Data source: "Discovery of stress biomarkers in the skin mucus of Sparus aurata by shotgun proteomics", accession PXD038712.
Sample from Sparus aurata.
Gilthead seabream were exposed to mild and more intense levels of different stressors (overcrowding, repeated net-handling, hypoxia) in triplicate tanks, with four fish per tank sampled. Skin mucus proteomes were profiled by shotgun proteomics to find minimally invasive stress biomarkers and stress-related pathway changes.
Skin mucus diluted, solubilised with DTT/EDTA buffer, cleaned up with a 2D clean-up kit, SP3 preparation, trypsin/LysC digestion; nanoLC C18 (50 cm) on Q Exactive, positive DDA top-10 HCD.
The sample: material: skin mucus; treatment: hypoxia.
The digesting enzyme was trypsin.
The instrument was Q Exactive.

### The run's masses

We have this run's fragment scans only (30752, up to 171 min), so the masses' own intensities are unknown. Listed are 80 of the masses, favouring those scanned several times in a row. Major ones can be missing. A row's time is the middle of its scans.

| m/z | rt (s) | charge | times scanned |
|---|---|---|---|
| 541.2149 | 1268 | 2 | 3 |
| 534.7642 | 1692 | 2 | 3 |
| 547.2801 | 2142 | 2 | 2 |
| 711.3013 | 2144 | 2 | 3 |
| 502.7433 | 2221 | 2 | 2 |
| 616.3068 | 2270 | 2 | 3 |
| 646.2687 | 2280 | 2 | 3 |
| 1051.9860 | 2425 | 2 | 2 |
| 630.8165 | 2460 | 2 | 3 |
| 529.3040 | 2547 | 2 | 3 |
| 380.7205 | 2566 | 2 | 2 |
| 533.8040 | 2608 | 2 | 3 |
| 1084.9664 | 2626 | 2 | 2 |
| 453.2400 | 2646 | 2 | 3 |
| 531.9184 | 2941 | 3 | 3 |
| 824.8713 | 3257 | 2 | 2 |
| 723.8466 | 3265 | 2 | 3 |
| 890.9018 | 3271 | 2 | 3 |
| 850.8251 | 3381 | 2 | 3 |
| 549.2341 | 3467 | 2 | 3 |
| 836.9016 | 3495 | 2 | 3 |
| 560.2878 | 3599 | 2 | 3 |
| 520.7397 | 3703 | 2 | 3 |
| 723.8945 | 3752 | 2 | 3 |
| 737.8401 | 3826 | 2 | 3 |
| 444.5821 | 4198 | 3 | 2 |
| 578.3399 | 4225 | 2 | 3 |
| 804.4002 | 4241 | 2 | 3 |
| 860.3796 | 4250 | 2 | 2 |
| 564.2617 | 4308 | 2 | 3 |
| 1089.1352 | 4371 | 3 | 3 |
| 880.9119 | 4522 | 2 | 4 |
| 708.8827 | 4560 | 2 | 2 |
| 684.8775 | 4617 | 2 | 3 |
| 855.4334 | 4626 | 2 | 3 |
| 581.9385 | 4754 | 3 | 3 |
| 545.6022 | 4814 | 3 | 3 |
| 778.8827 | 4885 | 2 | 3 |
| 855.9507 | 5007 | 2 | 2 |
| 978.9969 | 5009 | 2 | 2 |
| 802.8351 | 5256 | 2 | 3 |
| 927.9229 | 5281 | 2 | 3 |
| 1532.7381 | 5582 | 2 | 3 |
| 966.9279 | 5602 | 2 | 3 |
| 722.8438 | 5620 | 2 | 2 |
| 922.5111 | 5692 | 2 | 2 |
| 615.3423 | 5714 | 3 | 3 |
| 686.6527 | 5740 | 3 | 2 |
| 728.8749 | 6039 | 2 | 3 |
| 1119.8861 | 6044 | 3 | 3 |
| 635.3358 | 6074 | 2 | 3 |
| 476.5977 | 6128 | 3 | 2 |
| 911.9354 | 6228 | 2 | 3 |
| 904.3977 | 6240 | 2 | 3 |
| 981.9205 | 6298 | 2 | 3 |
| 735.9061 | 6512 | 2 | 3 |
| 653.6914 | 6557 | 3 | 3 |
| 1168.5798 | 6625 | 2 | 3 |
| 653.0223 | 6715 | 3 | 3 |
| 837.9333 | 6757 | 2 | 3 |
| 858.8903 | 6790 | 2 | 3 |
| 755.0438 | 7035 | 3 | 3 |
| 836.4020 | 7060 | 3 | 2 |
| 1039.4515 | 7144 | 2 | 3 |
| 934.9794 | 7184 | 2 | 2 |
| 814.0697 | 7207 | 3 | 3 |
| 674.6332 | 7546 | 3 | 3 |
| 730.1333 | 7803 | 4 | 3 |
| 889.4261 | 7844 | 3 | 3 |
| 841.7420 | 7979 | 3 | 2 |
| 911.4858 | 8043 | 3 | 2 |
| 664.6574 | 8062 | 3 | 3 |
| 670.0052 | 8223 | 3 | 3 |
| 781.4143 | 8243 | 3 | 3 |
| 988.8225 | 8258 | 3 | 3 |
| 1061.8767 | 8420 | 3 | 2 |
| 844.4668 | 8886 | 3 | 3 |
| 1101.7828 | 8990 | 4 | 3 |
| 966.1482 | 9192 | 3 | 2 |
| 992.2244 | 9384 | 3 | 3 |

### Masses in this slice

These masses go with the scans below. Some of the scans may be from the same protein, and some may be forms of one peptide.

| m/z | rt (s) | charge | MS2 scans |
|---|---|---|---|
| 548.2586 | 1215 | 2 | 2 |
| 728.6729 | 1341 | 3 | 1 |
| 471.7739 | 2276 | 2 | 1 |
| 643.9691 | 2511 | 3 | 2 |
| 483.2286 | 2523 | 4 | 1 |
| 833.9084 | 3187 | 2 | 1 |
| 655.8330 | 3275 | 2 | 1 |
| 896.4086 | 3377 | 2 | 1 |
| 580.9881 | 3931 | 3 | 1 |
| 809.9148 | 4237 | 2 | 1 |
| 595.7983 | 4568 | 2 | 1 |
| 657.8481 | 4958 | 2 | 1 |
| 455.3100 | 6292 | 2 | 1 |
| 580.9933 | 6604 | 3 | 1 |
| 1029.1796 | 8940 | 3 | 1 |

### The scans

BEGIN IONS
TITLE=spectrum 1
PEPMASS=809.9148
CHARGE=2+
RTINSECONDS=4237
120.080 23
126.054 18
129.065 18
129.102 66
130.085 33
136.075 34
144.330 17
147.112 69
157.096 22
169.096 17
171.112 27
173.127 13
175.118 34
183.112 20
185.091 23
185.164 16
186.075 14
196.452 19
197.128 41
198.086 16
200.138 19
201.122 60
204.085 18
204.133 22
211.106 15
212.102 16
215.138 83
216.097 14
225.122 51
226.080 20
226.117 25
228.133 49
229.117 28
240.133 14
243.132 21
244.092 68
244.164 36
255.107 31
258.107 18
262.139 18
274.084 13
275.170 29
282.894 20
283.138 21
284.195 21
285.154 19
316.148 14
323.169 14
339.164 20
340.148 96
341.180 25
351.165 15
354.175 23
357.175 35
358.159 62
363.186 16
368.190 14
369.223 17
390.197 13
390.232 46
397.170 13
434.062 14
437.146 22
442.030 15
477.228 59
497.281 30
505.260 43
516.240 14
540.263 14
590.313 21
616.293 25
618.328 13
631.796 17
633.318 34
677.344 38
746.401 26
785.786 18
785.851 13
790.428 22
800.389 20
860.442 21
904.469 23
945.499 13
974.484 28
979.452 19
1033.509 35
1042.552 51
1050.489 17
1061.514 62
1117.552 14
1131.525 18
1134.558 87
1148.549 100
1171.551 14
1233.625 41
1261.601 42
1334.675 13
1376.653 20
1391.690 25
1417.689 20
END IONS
Peak labels: 129.102: y1-H2O; 130.085: y1-NH3; 147.112: y1; 200.138: a2; 204.133: y2; 211.106: b2-NH3; 228.133: b2; 244.092: DAG internal; 275.170: y3; 285.154: b3; 316.148: LSD internal; 339.164: ENL-H2O internal; 357.175: ENL internal; 368.190: b4-H2O; 390.197: y4; 477.228: y5; 590.313: y6; 677.344: y7; 790.428: y8; 904.469: y9; 1033.509: y10; 1134.558: y11; 1233.625: y12; 1334.675: y13; 1391.690: y14
Call: INGTVTENLSLSDAGK
Certainty: 0.99

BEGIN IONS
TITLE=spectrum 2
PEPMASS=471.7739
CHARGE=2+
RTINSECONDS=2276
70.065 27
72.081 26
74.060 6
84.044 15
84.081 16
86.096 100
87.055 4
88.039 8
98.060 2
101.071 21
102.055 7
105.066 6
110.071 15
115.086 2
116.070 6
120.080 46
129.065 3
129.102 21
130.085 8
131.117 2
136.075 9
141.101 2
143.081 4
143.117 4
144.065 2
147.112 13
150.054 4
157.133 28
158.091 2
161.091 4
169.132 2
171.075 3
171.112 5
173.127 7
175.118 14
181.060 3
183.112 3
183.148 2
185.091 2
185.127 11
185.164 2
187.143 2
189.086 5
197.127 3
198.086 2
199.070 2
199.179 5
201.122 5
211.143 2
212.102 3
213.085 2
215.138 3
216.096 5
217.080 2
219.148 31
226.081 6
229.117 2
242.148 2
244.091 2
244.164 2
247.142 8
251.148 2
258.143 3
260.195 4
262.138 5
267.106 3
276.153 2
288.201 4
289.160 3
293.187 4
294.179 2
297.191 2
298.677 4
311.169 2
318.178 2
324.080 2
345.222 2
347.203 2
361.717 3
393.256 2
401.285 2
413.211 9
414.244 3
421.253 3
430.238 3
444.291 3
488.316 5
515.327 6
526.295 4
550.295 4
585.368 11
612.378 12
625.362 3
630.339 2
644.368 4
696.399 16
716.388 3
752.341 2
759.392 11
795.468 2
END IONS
Peak labels: 72.081: Imm-V; 84.044: Imm-E-H2O; 84.081: Imm-K-NH3; 86.096: Imm-L/I; 102.055: Imm-E; 110.071: Imm-H; 120.080: Imm-F; 129.102: y1-H2O; 130.085: y1-NH3; 147.112: y1; 219.148: a2; 247.142: b2; 258.143: y2-H2O; 276.153: y2; 318.178: b3; 413.211: y3; 421.253: AVLH internal; 526.295: y4; 625.362: y5; 696.399: y6; 795.468: y7
Call: FVAVLHEK
Certainty: 0.99

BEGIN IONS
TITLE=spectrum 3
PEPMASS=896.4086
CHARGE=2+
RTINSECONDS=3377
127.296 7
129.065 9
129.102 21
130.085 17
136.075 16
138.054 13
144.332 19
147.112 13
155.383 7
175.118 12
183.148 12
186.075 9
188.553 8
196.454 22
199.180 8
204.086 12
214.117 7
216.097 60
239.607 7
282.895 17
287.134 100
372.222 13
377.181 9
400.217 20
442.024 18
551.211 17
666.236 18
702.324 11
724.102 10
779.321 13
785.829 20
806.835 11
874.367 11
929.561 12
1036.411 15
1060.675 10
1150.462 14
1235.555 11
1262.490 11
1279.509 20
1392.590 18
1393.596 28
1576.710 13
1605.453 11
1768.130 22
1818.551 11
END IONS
Peak labels: 129.065: GA internal; 129.102: y1-H2O; 130.085: y1-NH3; 147.112: y1; 216.097: b2; 287.134: b3; 372.222: a4; 400.217: b4; 551.211: y4; 666.236: y5; 779.321: y6; 1036.411: y9; 1150.462: y10; 1279.509: y11; 1392.590: y12; 1393.596: y12 iso1; 1576.710: y14
Call: SQAIIENGAEIDC(cam)EDK
Certainty: 0.99

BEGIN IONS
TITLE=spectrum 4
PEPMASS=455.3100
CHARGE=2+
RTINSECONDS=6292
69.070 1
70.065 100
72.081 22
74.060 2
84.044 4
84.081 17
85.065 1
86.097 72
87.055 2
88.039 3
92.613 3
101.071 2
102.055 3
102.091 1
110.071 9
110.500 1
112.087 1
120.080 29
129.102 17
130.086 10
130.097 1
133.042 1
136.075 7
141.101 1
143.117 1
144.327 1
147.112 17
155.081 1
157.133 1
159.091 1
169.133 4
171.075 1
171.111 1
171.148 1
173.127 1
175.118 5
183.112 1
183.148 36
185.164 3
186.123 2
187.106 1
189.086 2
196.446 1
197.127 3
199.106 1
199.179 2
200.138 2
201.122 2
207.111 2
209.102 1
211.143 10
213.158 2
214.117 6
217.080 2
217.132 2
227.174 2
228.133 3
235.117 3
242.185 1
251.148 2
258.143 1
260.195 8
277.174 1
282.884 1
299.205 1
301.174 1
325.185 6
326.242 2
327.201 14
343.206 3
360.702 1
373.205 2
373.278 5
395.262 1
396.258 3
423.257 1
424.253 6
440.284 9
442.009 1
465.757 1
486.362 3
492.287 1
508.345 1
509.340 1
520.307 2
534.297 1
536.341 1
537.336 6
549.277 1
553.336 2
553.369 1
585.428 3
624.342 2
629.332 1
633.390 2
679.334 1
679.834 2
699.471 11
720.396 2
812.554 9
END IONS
Peak labels: 70.065: Imm-P; 72.081: Imm-V; 84.081: Imm-K-NH3; 86.097: Imm-L/I; 87.055: Imm-N; 129.102: y1-H2O; 130.086: y1-NH3; 147.112: y1; 183.148: a2; 185.164: VL-CO internal; 186.123: NV-CO internal; 199.179: LL-CO internal; 200.138: LN-CO internal; 211.143: b2; 213.158: VL internal; 214.117: NV internal; 227.174: LL internal; 228.133: LN internal; 242.185: y2-H2O; 260.195: y2; 325.185: b3; 326.242: VLL internal; 327.201: LNV internal; 373.278: y3; 396.258: a4; 424.253: b4; 440.284: LNVL internal; 486.362: y4; 509.340: a5; 520.307: b5-NH3; 537.336: b5; 585.428: y5; 633.390: b6-NH3; 699.471: y6; 812.554: y7
Call: PLNVLLLK
Certainty: 0.99

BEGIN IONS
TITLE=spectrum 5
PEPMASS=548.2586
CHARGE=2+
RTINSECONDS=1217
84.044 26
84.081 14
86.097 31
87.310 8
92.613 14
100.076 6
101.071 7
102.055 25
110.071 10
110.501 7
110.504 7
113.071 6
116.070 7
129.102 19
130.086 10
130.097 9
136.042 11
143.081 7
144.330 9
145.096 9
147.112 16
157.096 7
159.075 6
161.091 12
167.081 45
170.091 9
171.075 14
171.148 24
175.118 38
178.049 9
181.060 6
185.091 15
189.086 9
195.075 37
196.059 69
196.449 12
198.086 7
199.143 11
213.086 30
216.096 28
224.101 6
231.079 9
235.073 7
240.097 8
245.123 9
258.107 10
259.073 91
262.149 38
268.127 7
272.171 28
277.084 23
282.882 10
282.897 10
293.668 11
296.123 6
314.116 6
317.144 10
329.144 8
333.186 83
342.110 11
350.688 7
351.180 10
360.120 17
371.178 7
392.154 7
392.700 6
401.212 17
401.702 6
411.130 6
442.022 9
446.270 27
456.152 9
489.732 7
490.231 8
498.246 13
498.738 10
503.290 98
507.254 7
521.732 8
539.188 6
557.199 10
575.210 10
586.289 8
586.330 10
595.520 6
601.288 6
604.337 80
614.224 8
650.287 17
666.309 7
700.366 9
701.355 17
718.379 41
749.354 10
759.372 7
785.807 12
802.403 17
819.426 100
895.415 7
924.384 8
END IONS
Peak labels: 84.044: Imm-E-H2O; 86.097: Imm-L/I; 102.055: a1; 159.075: TG internal; 175.118: y1; 198.086: TN-H2O internal; 213.086: b2-CH4SO; 216.096: TN internal; 245.123: y2-NH3; 259.073: b2-H2O; 262.149: y2; 277.084: b2; 293.668: y6-H2O 2+; 317.144: TNT internal; 333.186: y3; 350.688: y7-H2O 2+; 351.180: y7-NH3 2+; 360.120: b3-H2O; 401.212: y8-H2O 2+; 401.702: y8-NH3 2+; 446.270: y4; 503.290: y5; 575.210: b5-H2O; 586.330: y6-H2O; 604.337: y6; 700.366: y7-H2O; 701.355: y7-NH3; 718.379: y7; 802.403: y8-NH3; 819.426: y8
Call: EM(ox)TNTGLASR
Certainty: 0.99

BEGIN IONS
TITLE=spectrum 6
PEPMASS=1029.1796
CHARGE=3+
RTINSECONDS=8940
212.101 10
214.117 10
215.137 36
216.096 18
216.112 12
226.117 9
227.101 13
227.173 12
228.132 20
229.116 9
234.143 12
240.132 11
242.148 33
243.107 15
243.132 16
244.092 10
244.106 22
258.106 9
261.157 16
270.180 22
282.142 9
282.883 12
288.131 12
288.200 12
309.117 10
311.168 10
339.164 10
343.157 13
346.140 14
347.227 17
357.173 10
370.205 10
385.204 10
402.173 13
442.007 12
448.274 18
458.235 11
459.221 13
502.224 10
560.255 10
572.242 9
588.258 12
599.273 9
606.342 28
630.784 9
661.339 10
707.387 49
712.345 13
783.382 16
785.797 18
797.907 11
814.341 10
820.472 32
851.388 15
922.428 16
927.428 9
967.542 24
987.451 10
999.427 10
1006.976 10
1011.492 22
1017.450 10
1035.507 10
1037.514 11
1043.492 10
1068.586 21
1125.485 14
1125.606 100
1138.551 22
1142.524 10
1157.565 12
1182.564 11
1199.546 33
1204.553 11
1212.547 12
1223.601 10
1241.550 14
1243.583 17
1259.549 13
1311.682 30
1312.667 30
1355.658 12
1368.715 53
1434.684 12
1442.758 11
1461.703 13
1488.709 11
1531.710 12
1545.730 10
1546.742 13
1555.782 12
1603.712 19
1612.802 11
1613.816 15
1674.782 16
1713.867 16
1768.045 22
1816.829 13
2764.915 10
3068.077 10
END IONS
Peak labels: 243.107: b3; 270.180: GVI internal; 339.164: b4-NH3; 347.227: y3; 357.173: LEN internal; 402.173: TGWG internal; 448.274: y4; 458.235: ITGW internal; 599.273: b6; 606.342: y6; 707.387: y7; 814.341: b8-NH3; 820.472: y8; 967.542: y9; 1068.586: y10; 1125.606: y11; 1241.550: b13-H2O; 1259.549: b13; 1311.682: y12; 1368.715: y13
Call: GQGLENTMGQSGVITGWGWGTFLTSATSLK isolated at M+1
Certainty: 0.90

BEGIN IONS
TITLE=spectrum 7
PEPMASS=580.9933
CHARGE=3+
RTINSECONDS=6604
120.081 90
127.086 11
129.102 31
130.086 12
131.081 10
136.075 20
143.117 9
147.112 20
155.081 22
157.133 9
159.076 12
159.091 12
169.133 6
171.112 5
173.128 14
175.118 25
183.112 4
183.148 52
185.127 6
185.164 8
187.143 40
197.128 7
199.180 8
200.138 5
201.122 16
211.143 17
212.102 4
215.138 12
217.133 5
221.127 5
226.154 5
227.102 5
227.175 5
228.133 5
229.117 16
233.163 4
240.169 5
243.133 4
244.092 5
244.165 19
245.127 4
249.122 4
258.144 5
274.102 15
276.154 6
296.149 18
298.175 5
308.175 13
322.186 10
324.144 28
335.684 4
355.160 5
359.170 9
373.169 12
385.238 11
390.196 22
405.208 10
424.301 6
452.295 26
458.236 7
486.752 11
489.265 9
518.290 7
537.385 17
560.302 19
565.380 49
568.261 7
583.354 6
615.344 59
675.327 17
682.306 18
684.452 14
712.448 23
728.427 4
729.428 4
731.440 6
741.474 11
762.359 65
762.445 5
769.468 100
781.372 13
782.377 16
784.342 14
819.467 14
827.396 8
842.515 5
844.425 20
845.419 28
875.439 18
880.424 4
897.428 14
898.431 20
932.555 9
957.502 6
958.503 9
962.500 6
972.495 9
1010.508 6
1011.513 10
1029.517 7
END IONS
Peak labels: 120.081: Imm-F; 129.102: y1-H2O; 130.086: y1-NH3; 147.112: y1; 258.144: y2-H2O; 274.102: SDA internal; 276.154: y2; 298.175: PIS internal; 373.169: y3-NH3; 385.238: b7 2+; 390.196: y3; 424.301: a4; 452.295: b4; 486.752: y9 2+; 489.265: y4; 537.385: a5; 560.302: y5; 565.380: b5; 675.327: y6; 684.452: a6; 712.448: b6; 741.474: a7; 762.359: y7; 769.468: b7; 875.439: y8; 972.495: y9; 1011.513: y10-H2O; 1029.517: y10
Call: RPVVIFGPISDAVNEK
Certainty: 0.99
Likely interfering peptide: HWPFNVINDNTRPK, charge 3, m/z 579.97; its peaks: 244.165: y2; 324.144: b2; 568.261: b4; 682.306: b5; 781.372: b6; 844.425: y7; 957.502: y8

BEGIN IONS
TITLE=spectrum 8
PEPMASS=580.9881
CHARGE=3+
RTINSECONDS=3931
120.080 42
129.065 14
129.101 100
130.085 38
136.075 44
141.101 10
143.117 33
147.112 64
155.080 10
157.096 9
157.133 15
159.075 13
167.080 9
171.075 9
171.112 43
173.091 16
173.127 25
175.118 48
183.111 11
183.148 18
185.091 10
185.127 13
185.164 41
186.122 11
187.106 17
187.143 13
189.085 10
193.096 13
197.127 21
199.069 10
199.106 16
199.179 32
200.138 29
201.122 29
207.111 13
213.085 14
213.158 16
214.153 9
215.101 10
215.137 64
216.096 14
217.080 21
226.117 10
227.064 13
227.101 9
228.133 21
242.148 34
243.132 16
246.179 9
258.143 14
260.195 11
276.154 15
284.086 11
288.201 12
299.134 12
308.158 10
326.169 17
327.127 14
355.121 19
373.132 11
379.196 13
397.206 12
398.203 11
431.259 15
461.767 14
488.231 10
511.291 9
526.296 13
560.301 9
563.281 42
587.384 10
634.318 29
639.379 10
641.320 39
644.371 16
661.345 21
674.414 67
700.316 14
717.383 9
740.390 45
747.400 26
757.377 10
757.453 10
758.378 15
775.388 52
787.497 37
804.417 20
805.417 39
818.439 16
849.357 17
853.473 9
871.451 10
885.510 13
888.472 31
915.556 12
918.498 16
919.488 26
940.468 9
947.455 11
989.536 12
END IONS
Peak labels: 129.101: y1-H2O; 130.085: y1-NH3; 147.112: y1; 187.106: a2; 215.101: b2; 246.179: y2; 299.134: PSN internal; 326.169: b3-NH3; 379.196: y7-H2O 2+; 398.203: PSNV internal; 431.259: y4; 560.301: y5; 641.320: b6; 661.345: y6; 740.390: b7; 757.377: y7-H2O; 775.388: y7; 853.473: b8; 871.451: y8-NH3; 888.472: y8
Call: DVKPSNVLINTEGQVK
Certainty: 0.99

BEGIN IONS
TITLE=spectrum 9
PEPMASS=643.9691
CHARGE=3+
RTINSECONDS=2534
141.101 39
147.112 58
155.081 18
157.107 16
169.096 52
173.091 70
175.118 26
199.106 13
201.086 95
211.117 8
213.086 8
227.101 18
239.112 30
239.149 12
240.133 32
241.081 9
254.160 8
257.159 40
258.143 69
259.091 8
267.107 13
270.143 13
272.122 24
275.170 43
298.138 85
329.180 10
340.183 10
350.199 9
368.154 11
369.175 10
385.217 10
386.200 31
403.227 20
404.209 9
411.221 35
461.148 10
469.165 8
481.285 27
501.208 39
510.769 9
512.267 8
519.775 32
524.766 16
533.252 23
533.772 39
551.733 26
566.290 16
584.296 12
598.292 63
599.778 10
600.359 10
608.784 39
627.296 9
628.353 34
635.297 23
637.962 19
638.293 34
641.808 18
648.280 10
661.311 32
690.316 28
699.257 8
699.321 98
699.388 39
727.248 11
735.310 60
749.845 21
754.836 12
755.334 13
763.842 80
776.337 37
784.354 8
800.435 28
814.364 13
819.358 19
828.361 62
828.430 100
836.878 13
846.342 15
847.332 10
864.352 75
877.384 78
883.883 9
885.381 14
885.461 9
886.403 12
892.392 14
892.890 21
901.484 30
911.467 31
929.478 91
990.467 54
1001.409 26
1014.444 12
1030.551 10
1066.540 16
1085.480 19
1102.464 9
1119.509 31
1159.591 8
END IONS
Peak labels: 147.112: y1; 173.091: AE-CO internal; 175.118: b3-H2O 2+; 201.086: AE internal; 211.117: TH-CO internal; 239.112: TH internal; 241.081: EE-H2O internal; 254.160: b2; 257.159: y2-H2O; 258.143: y2-NH3; 259.091: EE internal; 267.107: HE internal; 275.170: y2; 350.199: b6 2+; 368.154: ETH internal; 386.200: y3-H2O; 404.209: y3; 461.148: ESDE internal; 469.165: HESD internal; 481.285: b4; 501.208: y8 2+; 524.766: b9-H2O 2+; 533.252: y4; 533.772: b9 2+; 551.733: y9 2+; 598.292: b10 2+; 600.359: a5; 628.353: b5; 637.962: precursor-H2O 3+; 638.293: precursor-NH3 3+; 641.808: b11 2+; 648.280: y5; 690.316: b12-H2O 2+; 699.321: b12 2+; 699.388: b6; 735.310: y6; 754.836: b13-H2O 2+; 755.334: b13-NH3 2+; 763.842: b13 2+; 800.435: a7; 819.358: b14-H2O 2+; 828.361: b14 2+; 828.430: b7; 846.342: y7-H2O; 847.332: y7-NH3; 864.352: y7; 883.883: b15-NH3 2+; 892.392: b15 2+; 892.890: b15 2+ iso1; 901.484: a8; 911.467: b8-H2O; 929.478: b8; 1001.409: y8; 1066.540: b9; 1102.464: y9
Call: RPLNFAETHESDEEQK
Certainty: 0.99

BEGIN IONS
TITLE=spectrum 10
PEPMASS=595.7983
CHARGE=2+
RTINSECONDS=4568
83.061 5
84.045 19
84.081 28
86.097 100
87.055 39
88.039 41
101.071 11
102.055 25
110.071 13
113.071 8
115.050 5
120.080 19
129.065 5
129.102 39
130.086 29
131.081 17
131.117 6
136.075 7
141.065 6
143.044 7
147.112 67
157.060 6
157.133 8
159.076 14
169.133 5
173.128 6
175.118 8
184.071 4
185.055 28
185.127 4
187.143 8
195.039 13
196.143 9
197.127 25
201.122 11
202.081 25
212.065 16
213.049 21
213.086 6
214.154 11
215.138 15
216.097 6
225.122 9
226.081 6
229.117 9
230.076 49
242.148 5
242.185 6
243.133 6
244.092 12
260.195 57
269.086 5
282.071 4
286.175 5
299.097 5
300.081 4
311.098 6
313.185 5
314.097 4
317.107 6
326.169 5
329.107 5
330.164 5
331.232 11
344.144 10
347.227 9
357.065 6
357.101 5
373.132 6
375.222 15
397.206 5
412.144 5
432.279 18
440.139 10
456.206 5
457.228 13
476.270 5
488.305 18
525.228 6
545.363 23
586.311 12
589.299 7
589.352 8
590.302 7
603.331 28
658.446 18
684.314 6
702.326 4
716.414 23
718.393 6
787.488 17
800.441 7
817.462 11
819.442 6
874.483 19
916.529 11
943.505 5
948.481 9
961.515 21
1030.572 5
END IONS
Peak labels: 84.081: Imm-K-NH3; 86.097: Imm-L/I; 87.055: Imm-N; 88.039: a1; 129.102: y1-H2O; 130.086: y1-NH3; 147.112: y1; 187.143: TI-CO internal; 197.127: TI-H2O internal; 201.122: ID-CO internal; 202.081: a2; 212.065: b2-H2O; 213.049: b2-NH3; 215.138: TI internal; 229.117: ID internal; 230.076: b2; 242.185: y2-H2O; 260.195: y2; 299.097: b3-H2O; 300.081: b3-NH3; 317.107: b3; 330.164: TID internal; 344.144: DLD internal; 357.101: b4-NH3; 375.222: y3; 457.228: IDLD internal; 488.305: y4; 586.311: y5-NH3; 603.331: y5; 716.414: y6; 800.441: y7-NH3; 817.462: y7; 874.483: y8; 943.505: y9-H2O; 961.515: y9
Call: DNSGTIDLDIK
Certainty: 0.99
Likely interfering peptide: ASNEEILTALK, charge 2, m/z 594.83; its peaks: 159.076: b2; 331.232: y3; 432.279: y4; 545.363: y5; 658.446: y6; 787.488: y7; 916.529: y8; 1030.572: y9

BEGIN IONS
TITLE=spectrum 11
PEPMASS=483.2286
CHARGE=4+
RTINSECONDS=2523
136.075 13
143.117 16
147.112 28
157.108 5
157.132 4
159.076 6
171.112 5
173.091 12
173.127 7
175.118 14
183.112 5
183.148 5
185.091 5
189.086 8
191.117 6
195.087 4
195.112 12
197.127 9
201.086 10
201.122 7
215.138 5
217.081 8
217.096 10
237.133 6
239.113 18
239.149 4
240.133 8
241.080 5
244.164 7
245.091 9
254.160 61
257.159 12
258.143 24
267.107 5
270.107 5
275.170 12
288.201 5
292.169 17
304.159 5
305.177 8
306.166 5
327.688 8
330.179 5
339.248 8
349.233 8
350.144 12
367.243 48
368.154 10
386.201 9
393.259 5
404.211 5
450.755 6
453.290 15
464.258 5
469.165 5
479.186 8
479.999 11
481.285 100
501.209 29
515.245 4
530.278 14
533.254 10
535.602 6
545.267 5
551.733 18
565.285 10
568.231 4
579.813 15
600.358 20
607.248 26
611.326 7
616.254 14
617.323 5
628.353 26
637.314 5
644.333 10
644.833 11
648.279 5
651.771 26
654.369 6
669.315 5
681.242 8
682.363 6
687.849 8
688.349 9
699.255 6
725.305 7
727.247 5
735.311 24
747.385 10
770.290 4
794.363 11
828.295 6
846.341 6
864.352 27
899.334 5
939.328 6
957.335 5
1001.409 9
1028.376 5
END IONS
The same neutral mass as scan 9, at another charge and at about the same time. Recurring here: that scan's y3, y4, y5, y6, y7, y8, y8 2+ and y9 2+.
Peak labels: 147.112: y1; 173.091: AE-CO internal; 175.118: b3-H2O 2+; 189.086: ES-CO internal; 201.086: AE internal; 217.081: ES internal; 237.133: b2-NH3; 239.113: TH internal; 254.160: b2; 257.159: y2-H2O; 258.143: y2-NH3; 267.107: HE internal; 275.170: y2; 306.166: b5-NH3 2+; 339.248: a3; 349.233: b3-H2O; 367.243: b3; 368.154: y9 3+; 386.201: y3-H2O; 404.211: y3; 453.290: a4; 464.258: b4-NH3; 469.165: HESD internal; 481.285: b4; 501.209: y8 2+; 515.245: y4-H2O; 533.254: y4; 551.733: y9 2+; 600.358: a5; 607.248: y10-H2O 2+; 611.326: b5-NH3; 616.254: y10 2+; 628.353: b5; 648.279: y5; 651.771: y11 2+; 682.363: b6-NH3; 725.305: y12 2+; 735.311: y6; 846.341: y7-H2O; 864.352: y7; 1001.409: y8
Call: RPLNFAETHESDEEQK
Certainty: 0.99

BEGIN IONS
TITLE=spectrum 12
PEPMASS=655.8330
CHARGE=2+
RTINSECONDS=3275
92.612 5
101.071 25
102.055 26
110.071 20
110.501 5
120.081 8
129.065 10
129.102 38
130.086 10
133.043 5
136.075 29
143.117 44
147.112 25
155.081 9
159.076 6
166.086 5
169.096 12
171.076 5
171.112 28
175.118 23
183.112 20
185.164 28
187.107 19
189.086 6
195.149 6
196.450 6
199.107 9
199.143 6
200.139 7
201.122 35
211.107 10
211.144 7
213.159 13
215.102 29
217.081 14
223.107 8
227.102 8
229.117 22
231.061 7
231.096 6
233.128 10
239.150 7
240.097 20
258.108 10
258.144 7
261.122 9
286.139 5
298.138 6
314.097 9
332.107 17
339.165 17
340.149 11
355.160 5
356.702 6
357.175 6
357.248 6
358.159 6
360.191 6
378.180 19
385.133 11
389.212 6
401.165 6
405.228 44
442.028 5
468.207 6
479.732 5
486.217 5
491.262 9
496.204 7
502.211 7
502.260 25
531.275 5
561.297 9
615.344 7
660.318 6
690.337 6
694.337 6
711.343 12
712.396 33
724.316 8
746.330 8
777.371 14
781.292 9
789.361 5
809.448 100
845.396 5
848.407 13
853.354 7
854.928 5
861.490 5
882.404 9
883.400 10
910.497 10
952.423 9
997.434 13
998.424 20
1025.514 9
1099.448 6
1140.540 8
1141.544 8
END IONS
Peak labels: 102.055: Imm-E; 143.117: a2; 171.112: b2; 175.118: y1; 258.144: a3; 286.139: b3; 314.097: DDT-H2O internal; 332.107: DDT internal; 356.702: y6 2+; 401.165: b4; 405.228: y7 2+; 502.211: b5; 502.260: y4; 615.344: y5; 712.396: y6; 809.448: y7; 910.497: y8; 1025.514: y9; 1140.540: y10; 1141.544: y10 iso1
Call: AVDDTPPLPTER
Certainty: 0.99

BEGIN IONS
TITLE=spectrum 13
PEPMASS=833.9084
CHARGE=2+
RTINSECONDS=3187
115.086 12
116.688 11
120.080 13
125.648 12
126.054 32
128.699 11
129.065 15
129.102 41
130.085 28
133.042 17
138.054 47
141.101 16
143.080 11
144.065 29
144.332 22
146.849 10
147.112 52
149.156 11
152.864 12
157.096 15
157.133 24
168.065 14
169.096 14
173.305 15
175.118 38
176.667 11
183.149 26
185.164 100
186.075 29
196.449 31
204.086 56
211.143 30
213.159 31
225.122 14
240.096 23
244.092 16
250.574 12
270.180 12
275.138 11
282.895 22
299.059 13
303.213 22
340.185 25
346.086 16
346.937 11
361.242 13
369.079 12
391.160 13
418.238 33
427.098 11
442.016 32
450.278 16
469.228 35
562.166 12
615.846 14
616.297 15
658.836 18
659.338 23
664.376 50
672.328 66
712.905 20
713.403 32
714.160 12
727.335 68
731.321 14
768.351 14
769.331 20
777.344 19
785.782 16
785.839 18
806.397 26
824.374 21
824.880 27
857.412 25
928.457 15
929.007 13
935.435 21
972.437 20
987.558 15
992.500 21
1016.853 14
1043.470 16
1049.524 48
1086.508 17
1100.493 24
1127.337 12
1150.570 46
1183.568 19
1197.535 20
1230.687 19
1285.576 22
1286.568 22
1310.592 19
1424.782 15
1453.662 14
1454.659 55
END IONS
Peak labels: 129.102: y1-H2O; 130.085: y1-NH3; 133.042: Imm-C(cam); 147.112: y1; 185.164: a2; 213.159: b2; 270.180: b3; 361.242: y3; 992.500: y9; 1049.524: y10; 1150.570: y11; 1310.592: y12; 1454.659: y14
Call: LVGSC(cam)TGC(cam)PSSTVTLK
Certainty: 0.99

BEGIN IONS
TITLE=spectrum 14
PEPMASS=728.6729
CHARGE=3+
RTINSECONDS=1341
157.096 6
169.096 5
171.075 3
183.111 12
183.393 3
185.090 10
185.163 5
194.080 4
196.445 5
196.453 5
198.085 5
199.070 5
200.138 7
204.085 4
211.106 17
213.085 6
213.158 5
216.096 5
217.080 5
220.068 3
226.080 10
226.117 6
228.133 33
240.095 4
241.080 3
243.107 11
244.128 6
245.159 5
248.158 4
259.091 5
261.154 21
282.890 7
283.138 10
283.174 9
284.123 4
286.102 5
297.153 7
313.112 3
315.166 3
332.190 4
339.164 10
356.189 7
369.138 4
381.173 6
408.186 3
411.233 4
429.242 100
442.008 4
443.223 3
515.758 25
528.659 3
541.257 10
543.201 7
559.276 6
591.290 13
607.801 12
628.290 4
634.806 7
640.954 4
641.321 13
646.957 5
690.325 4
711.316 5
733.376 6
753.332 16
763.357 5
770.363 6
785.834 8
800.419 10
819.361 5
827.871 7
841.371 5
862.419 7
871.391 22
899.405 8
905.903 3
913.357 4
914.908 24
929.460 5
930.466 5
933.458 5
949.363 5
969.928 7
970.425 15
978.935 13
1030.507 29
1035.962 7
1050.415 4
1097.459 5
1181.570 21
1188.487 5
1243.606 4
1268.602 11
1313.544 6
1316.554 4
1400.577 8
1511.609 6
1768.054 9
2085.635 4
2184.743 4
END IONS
Peak labels: 157.096: SP-CO internal; 169.096: PA internal; 185.090: SP internal; 198.085: QS-H2O internal; 199.070: SE-H2O internal; 200.138: a2; 211.106: b2-NH3; 213.085: PD internal; 216.096: QS internal; 217.080: SE internal; 228.133: b2; 241.080: EE-H2O internal; 243.107: NQ internal; 244.128: y2-NH3; 259.091: EE internal; 261.154: y2; 283.138: PAN internal; 283.174: PGK internal; 284.123: DPA internal; 315.166: y3-NH3; 332.190: y3; 339.164: b3-NH3; 356.189: b3; 381.173: PDPA internal; 411.233: y4-H2O; 429.242: y4; 443.223: b4; 541.257: PGKEE internal; 591.290: y11 2+; 634.806: y12 2+; 641.321: y6; 690.325: y13-NH3 2+; 753.332: y7-NH3; 763.357: y14 2+; 770.363: y7; 819.361: y15-NH3 2+; 827.871: y15 2+; 871.391: y16 2+; 899.405: y8; 905.903: y17-H2O 2+; 914.908: y17 2+; 969.928: y18-H2O 2+; 970.425: y18-NH3 2+; 978.935: y18 2+; 1035.962: y19 2+; 1181.570: y11; 1268.602: y12
Call: LNQSSEEQSPGKEEPDPANK
Certainty: 0.99

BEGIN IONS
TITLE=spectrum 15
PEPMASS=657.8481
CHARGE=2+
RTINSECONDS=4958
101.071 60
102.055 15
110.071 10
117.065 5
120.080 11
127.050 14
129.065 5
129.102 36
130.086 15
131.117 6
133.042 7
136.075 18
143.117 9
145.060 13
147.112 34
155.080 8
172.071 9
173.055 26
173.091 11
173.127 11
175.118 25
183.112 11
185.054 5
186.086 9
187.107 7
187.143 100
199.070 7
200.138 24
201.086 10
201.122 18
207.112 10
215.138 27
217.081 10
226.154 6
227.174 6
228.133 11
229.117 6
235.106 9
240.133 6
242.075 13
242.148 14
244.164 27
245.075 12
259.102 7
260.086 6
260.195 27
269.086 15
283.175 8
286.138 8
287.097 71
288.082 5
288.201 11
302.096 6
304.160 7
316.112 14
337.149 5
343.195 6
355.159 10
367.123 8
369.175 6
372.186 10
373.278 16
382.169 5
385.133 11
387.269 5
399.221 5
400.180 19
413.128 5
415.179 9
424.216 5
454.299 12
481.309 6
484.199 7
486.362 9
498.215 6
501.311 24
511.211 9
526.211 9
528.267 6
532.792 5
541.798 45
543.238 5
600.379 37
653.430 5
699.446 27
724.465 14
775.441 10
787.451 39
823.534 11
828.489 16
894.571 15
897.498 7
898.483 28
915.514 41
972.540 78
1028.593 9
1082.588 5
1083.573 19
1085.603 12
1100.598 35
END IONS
Peak labels: 101.071: Imm-Q; 102.055: Imm-E; 129.102: y1-H2O; 130.086: y1-NH3; 145.060: a2; 147.112: y1; 173.055: b2; 259.102: a3; 260.195: y2; 269.086: b3-H2O; 286.138: GDI internal; 287.097: b3; 302.096: EGD internal; 372.186: a4; 373.278: y3; 382.169: b4-H2O; 399.221: GDII internal; 400.180: b4; 415.179: EGDI internal; 486.362: y4; 511.211: b5-NH3; 787.451: y7; 897.498: y8-H2O; 898.483: y8-NH3; 915.514: y8; 1028.593: y9
Call: DGNLQEGDIILK
Certainty: 0.99
Likely interfering peptide: TLQGSEVVNVLR, charge 2, m/z 657.87; its peaks: 175.118: y1; 215.138: b2; 288.201: y2; 343.195: b3; 387.269: y3; 501.311: y4; 600.379: y5; 699.446: y6; 828.489: y7; 972.540: y9; 1100.598: y10

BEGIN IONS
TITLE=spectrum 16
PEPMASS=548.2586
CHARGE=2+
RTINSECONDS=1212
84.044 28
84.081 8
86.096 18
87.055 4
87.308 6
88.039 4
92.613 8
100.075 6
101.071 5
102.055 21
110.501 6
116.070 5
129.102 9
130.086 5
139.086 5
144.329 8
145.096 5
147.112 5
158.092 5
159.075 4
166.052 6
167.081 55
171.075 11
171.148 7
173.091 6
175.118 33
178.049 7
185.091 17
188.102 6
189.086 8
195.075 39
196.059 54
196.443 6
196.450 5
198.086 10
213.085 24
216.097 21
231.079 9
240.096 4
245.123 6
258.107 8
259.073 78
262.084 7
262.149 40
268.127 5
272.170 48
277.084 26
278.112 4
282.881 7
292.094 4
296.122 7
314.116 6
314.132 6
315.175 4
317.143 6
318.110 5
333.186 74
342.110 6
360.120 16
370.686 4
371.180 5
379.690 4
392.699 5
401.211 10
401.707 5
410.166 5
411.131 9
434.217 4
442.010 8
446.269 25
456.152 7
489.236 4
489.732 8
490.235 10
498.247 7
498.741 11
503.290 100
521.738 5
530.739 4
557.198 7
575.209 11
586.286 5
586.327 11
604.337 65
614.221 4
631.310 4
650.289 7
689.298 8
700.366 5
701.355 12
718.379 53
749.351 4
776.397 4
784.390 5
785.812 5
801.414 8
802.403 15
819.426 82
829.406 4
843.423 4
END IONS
The same precursor as scan 5 and at about the same time. Recurring here: scan 5's y1, y2, y3, y4, y5, y6, y7 and y8.
Peak labels: 84.044: Imm-E-H2O; 86.096: Imm-L/I; 87.055: Imm-N; 102.055: a1; 158.092: y1-NH3; 159.075: TG internal; 175.118: y1; 188.102: TN-CO internal; 198.086: TN-H2O internal; 213.085: b2-CH4SO; 216.097: TN internal; 245.123: y2-NH3; 259.073: b2-H2O; 262.149: y2; 277.084: b2; 314.132: b3-CH4SO; 315.175: y3-H2O; 317.143: TNT internal; 333.186: y3; 360.120: b3-H2O; 401.211: y8-H2O 2+; 401.707: y8-NH3 2+; 446.269: y4; 503.290: y5; 575.209: b5-H2O; 586.327: y6-H2O; 604.337: y6; 700.366: y7-H2O; 701.355: y7-NH3; 718.379: y7; 801.414: y8-H2O; 802.403: y8-NH3; 819.426: y8
Call: EM(ox)TNTGLASR
Certainty: 0.99

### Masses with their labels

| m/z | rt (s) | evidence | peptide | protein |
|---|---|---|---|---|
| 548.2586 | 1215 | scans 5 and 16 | EM(ox)TNTGLASR | TJP2 |
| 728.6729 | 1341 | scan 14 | LNQSSEEQSPGKEEPDPANK | TJP2 |
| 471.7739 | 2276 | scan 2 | FVAVLHEK | Receptor expression-enhancing protein (A0A671VCX6) |
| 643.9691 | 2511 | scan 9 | RPLNFAETHESDEEQK | Calpain small subunit 1-like (A0A671TVS1) |
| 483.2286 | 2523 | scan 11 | RPLNFAETHESDEEQK | Calpain small subunit 1-like (A0A671TVS1) |
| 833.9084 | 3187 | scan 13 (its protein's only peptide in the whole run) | LVGSC(cam)TGC(cam)PSSTVTLK | NFU1 iron-sulfur cluster scaffold homolog, mitochondrial (A0A671YUN1) (rests on one peptide) |
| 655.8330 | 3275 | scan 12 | AVDDTPPLPTER | TJP2 |
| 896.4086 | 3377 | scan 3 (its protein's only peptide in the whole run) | SQAIIENGAEIDC(cam)EDK | Serine/threonine-protein phosphatase 6 regulatory ankyrin repeat subunit A-like (A0A671TLH9) (or a close relative) (rests on one peptide) |
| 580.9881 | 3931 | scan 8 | DVKPSNVLINTEGQVK | MAP2K6 |
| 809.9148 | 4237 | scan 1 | INGTVTENLSLSDAGK | TJP2 |
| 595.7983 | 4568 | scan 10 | DNSGTIDLDIK | Calpain small subunit 1-like (A0A671TVS1) |
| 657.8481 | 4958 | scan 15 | DGNLQEGDIILK | TJP2 |
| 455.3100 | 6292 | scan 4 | PLNVLLLK | TJP2 |
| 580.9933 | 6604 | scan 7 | RPVVIFGPISDAVNEK | TJP2 |
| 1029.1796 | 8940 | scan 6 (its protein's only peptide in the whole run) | GQGLENTMGQSGVITGWGWGTFLTSATSLK isolated at M+1 | Haptoglobin (A0A1Z1ED51) (rests on one peptide) |

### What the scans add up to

- Scans 1, 4, 5, 7, 12, 14, 15 and 16: 7 peptides of Tight junction protein 2a (zona occludens 2) (TJP2, A0A671XIC6). These scans cover residues 424-431, 450-487, 583-594, 859-874 and 1172-1191 of its 1307 residues.
- Scans 9, 10 and 11: 2 peptides of Calpain small subunit 1-like (LOC115569860, A0A671TVS1). These scans cover residues 237-252 and 401-411 of its 420 residues.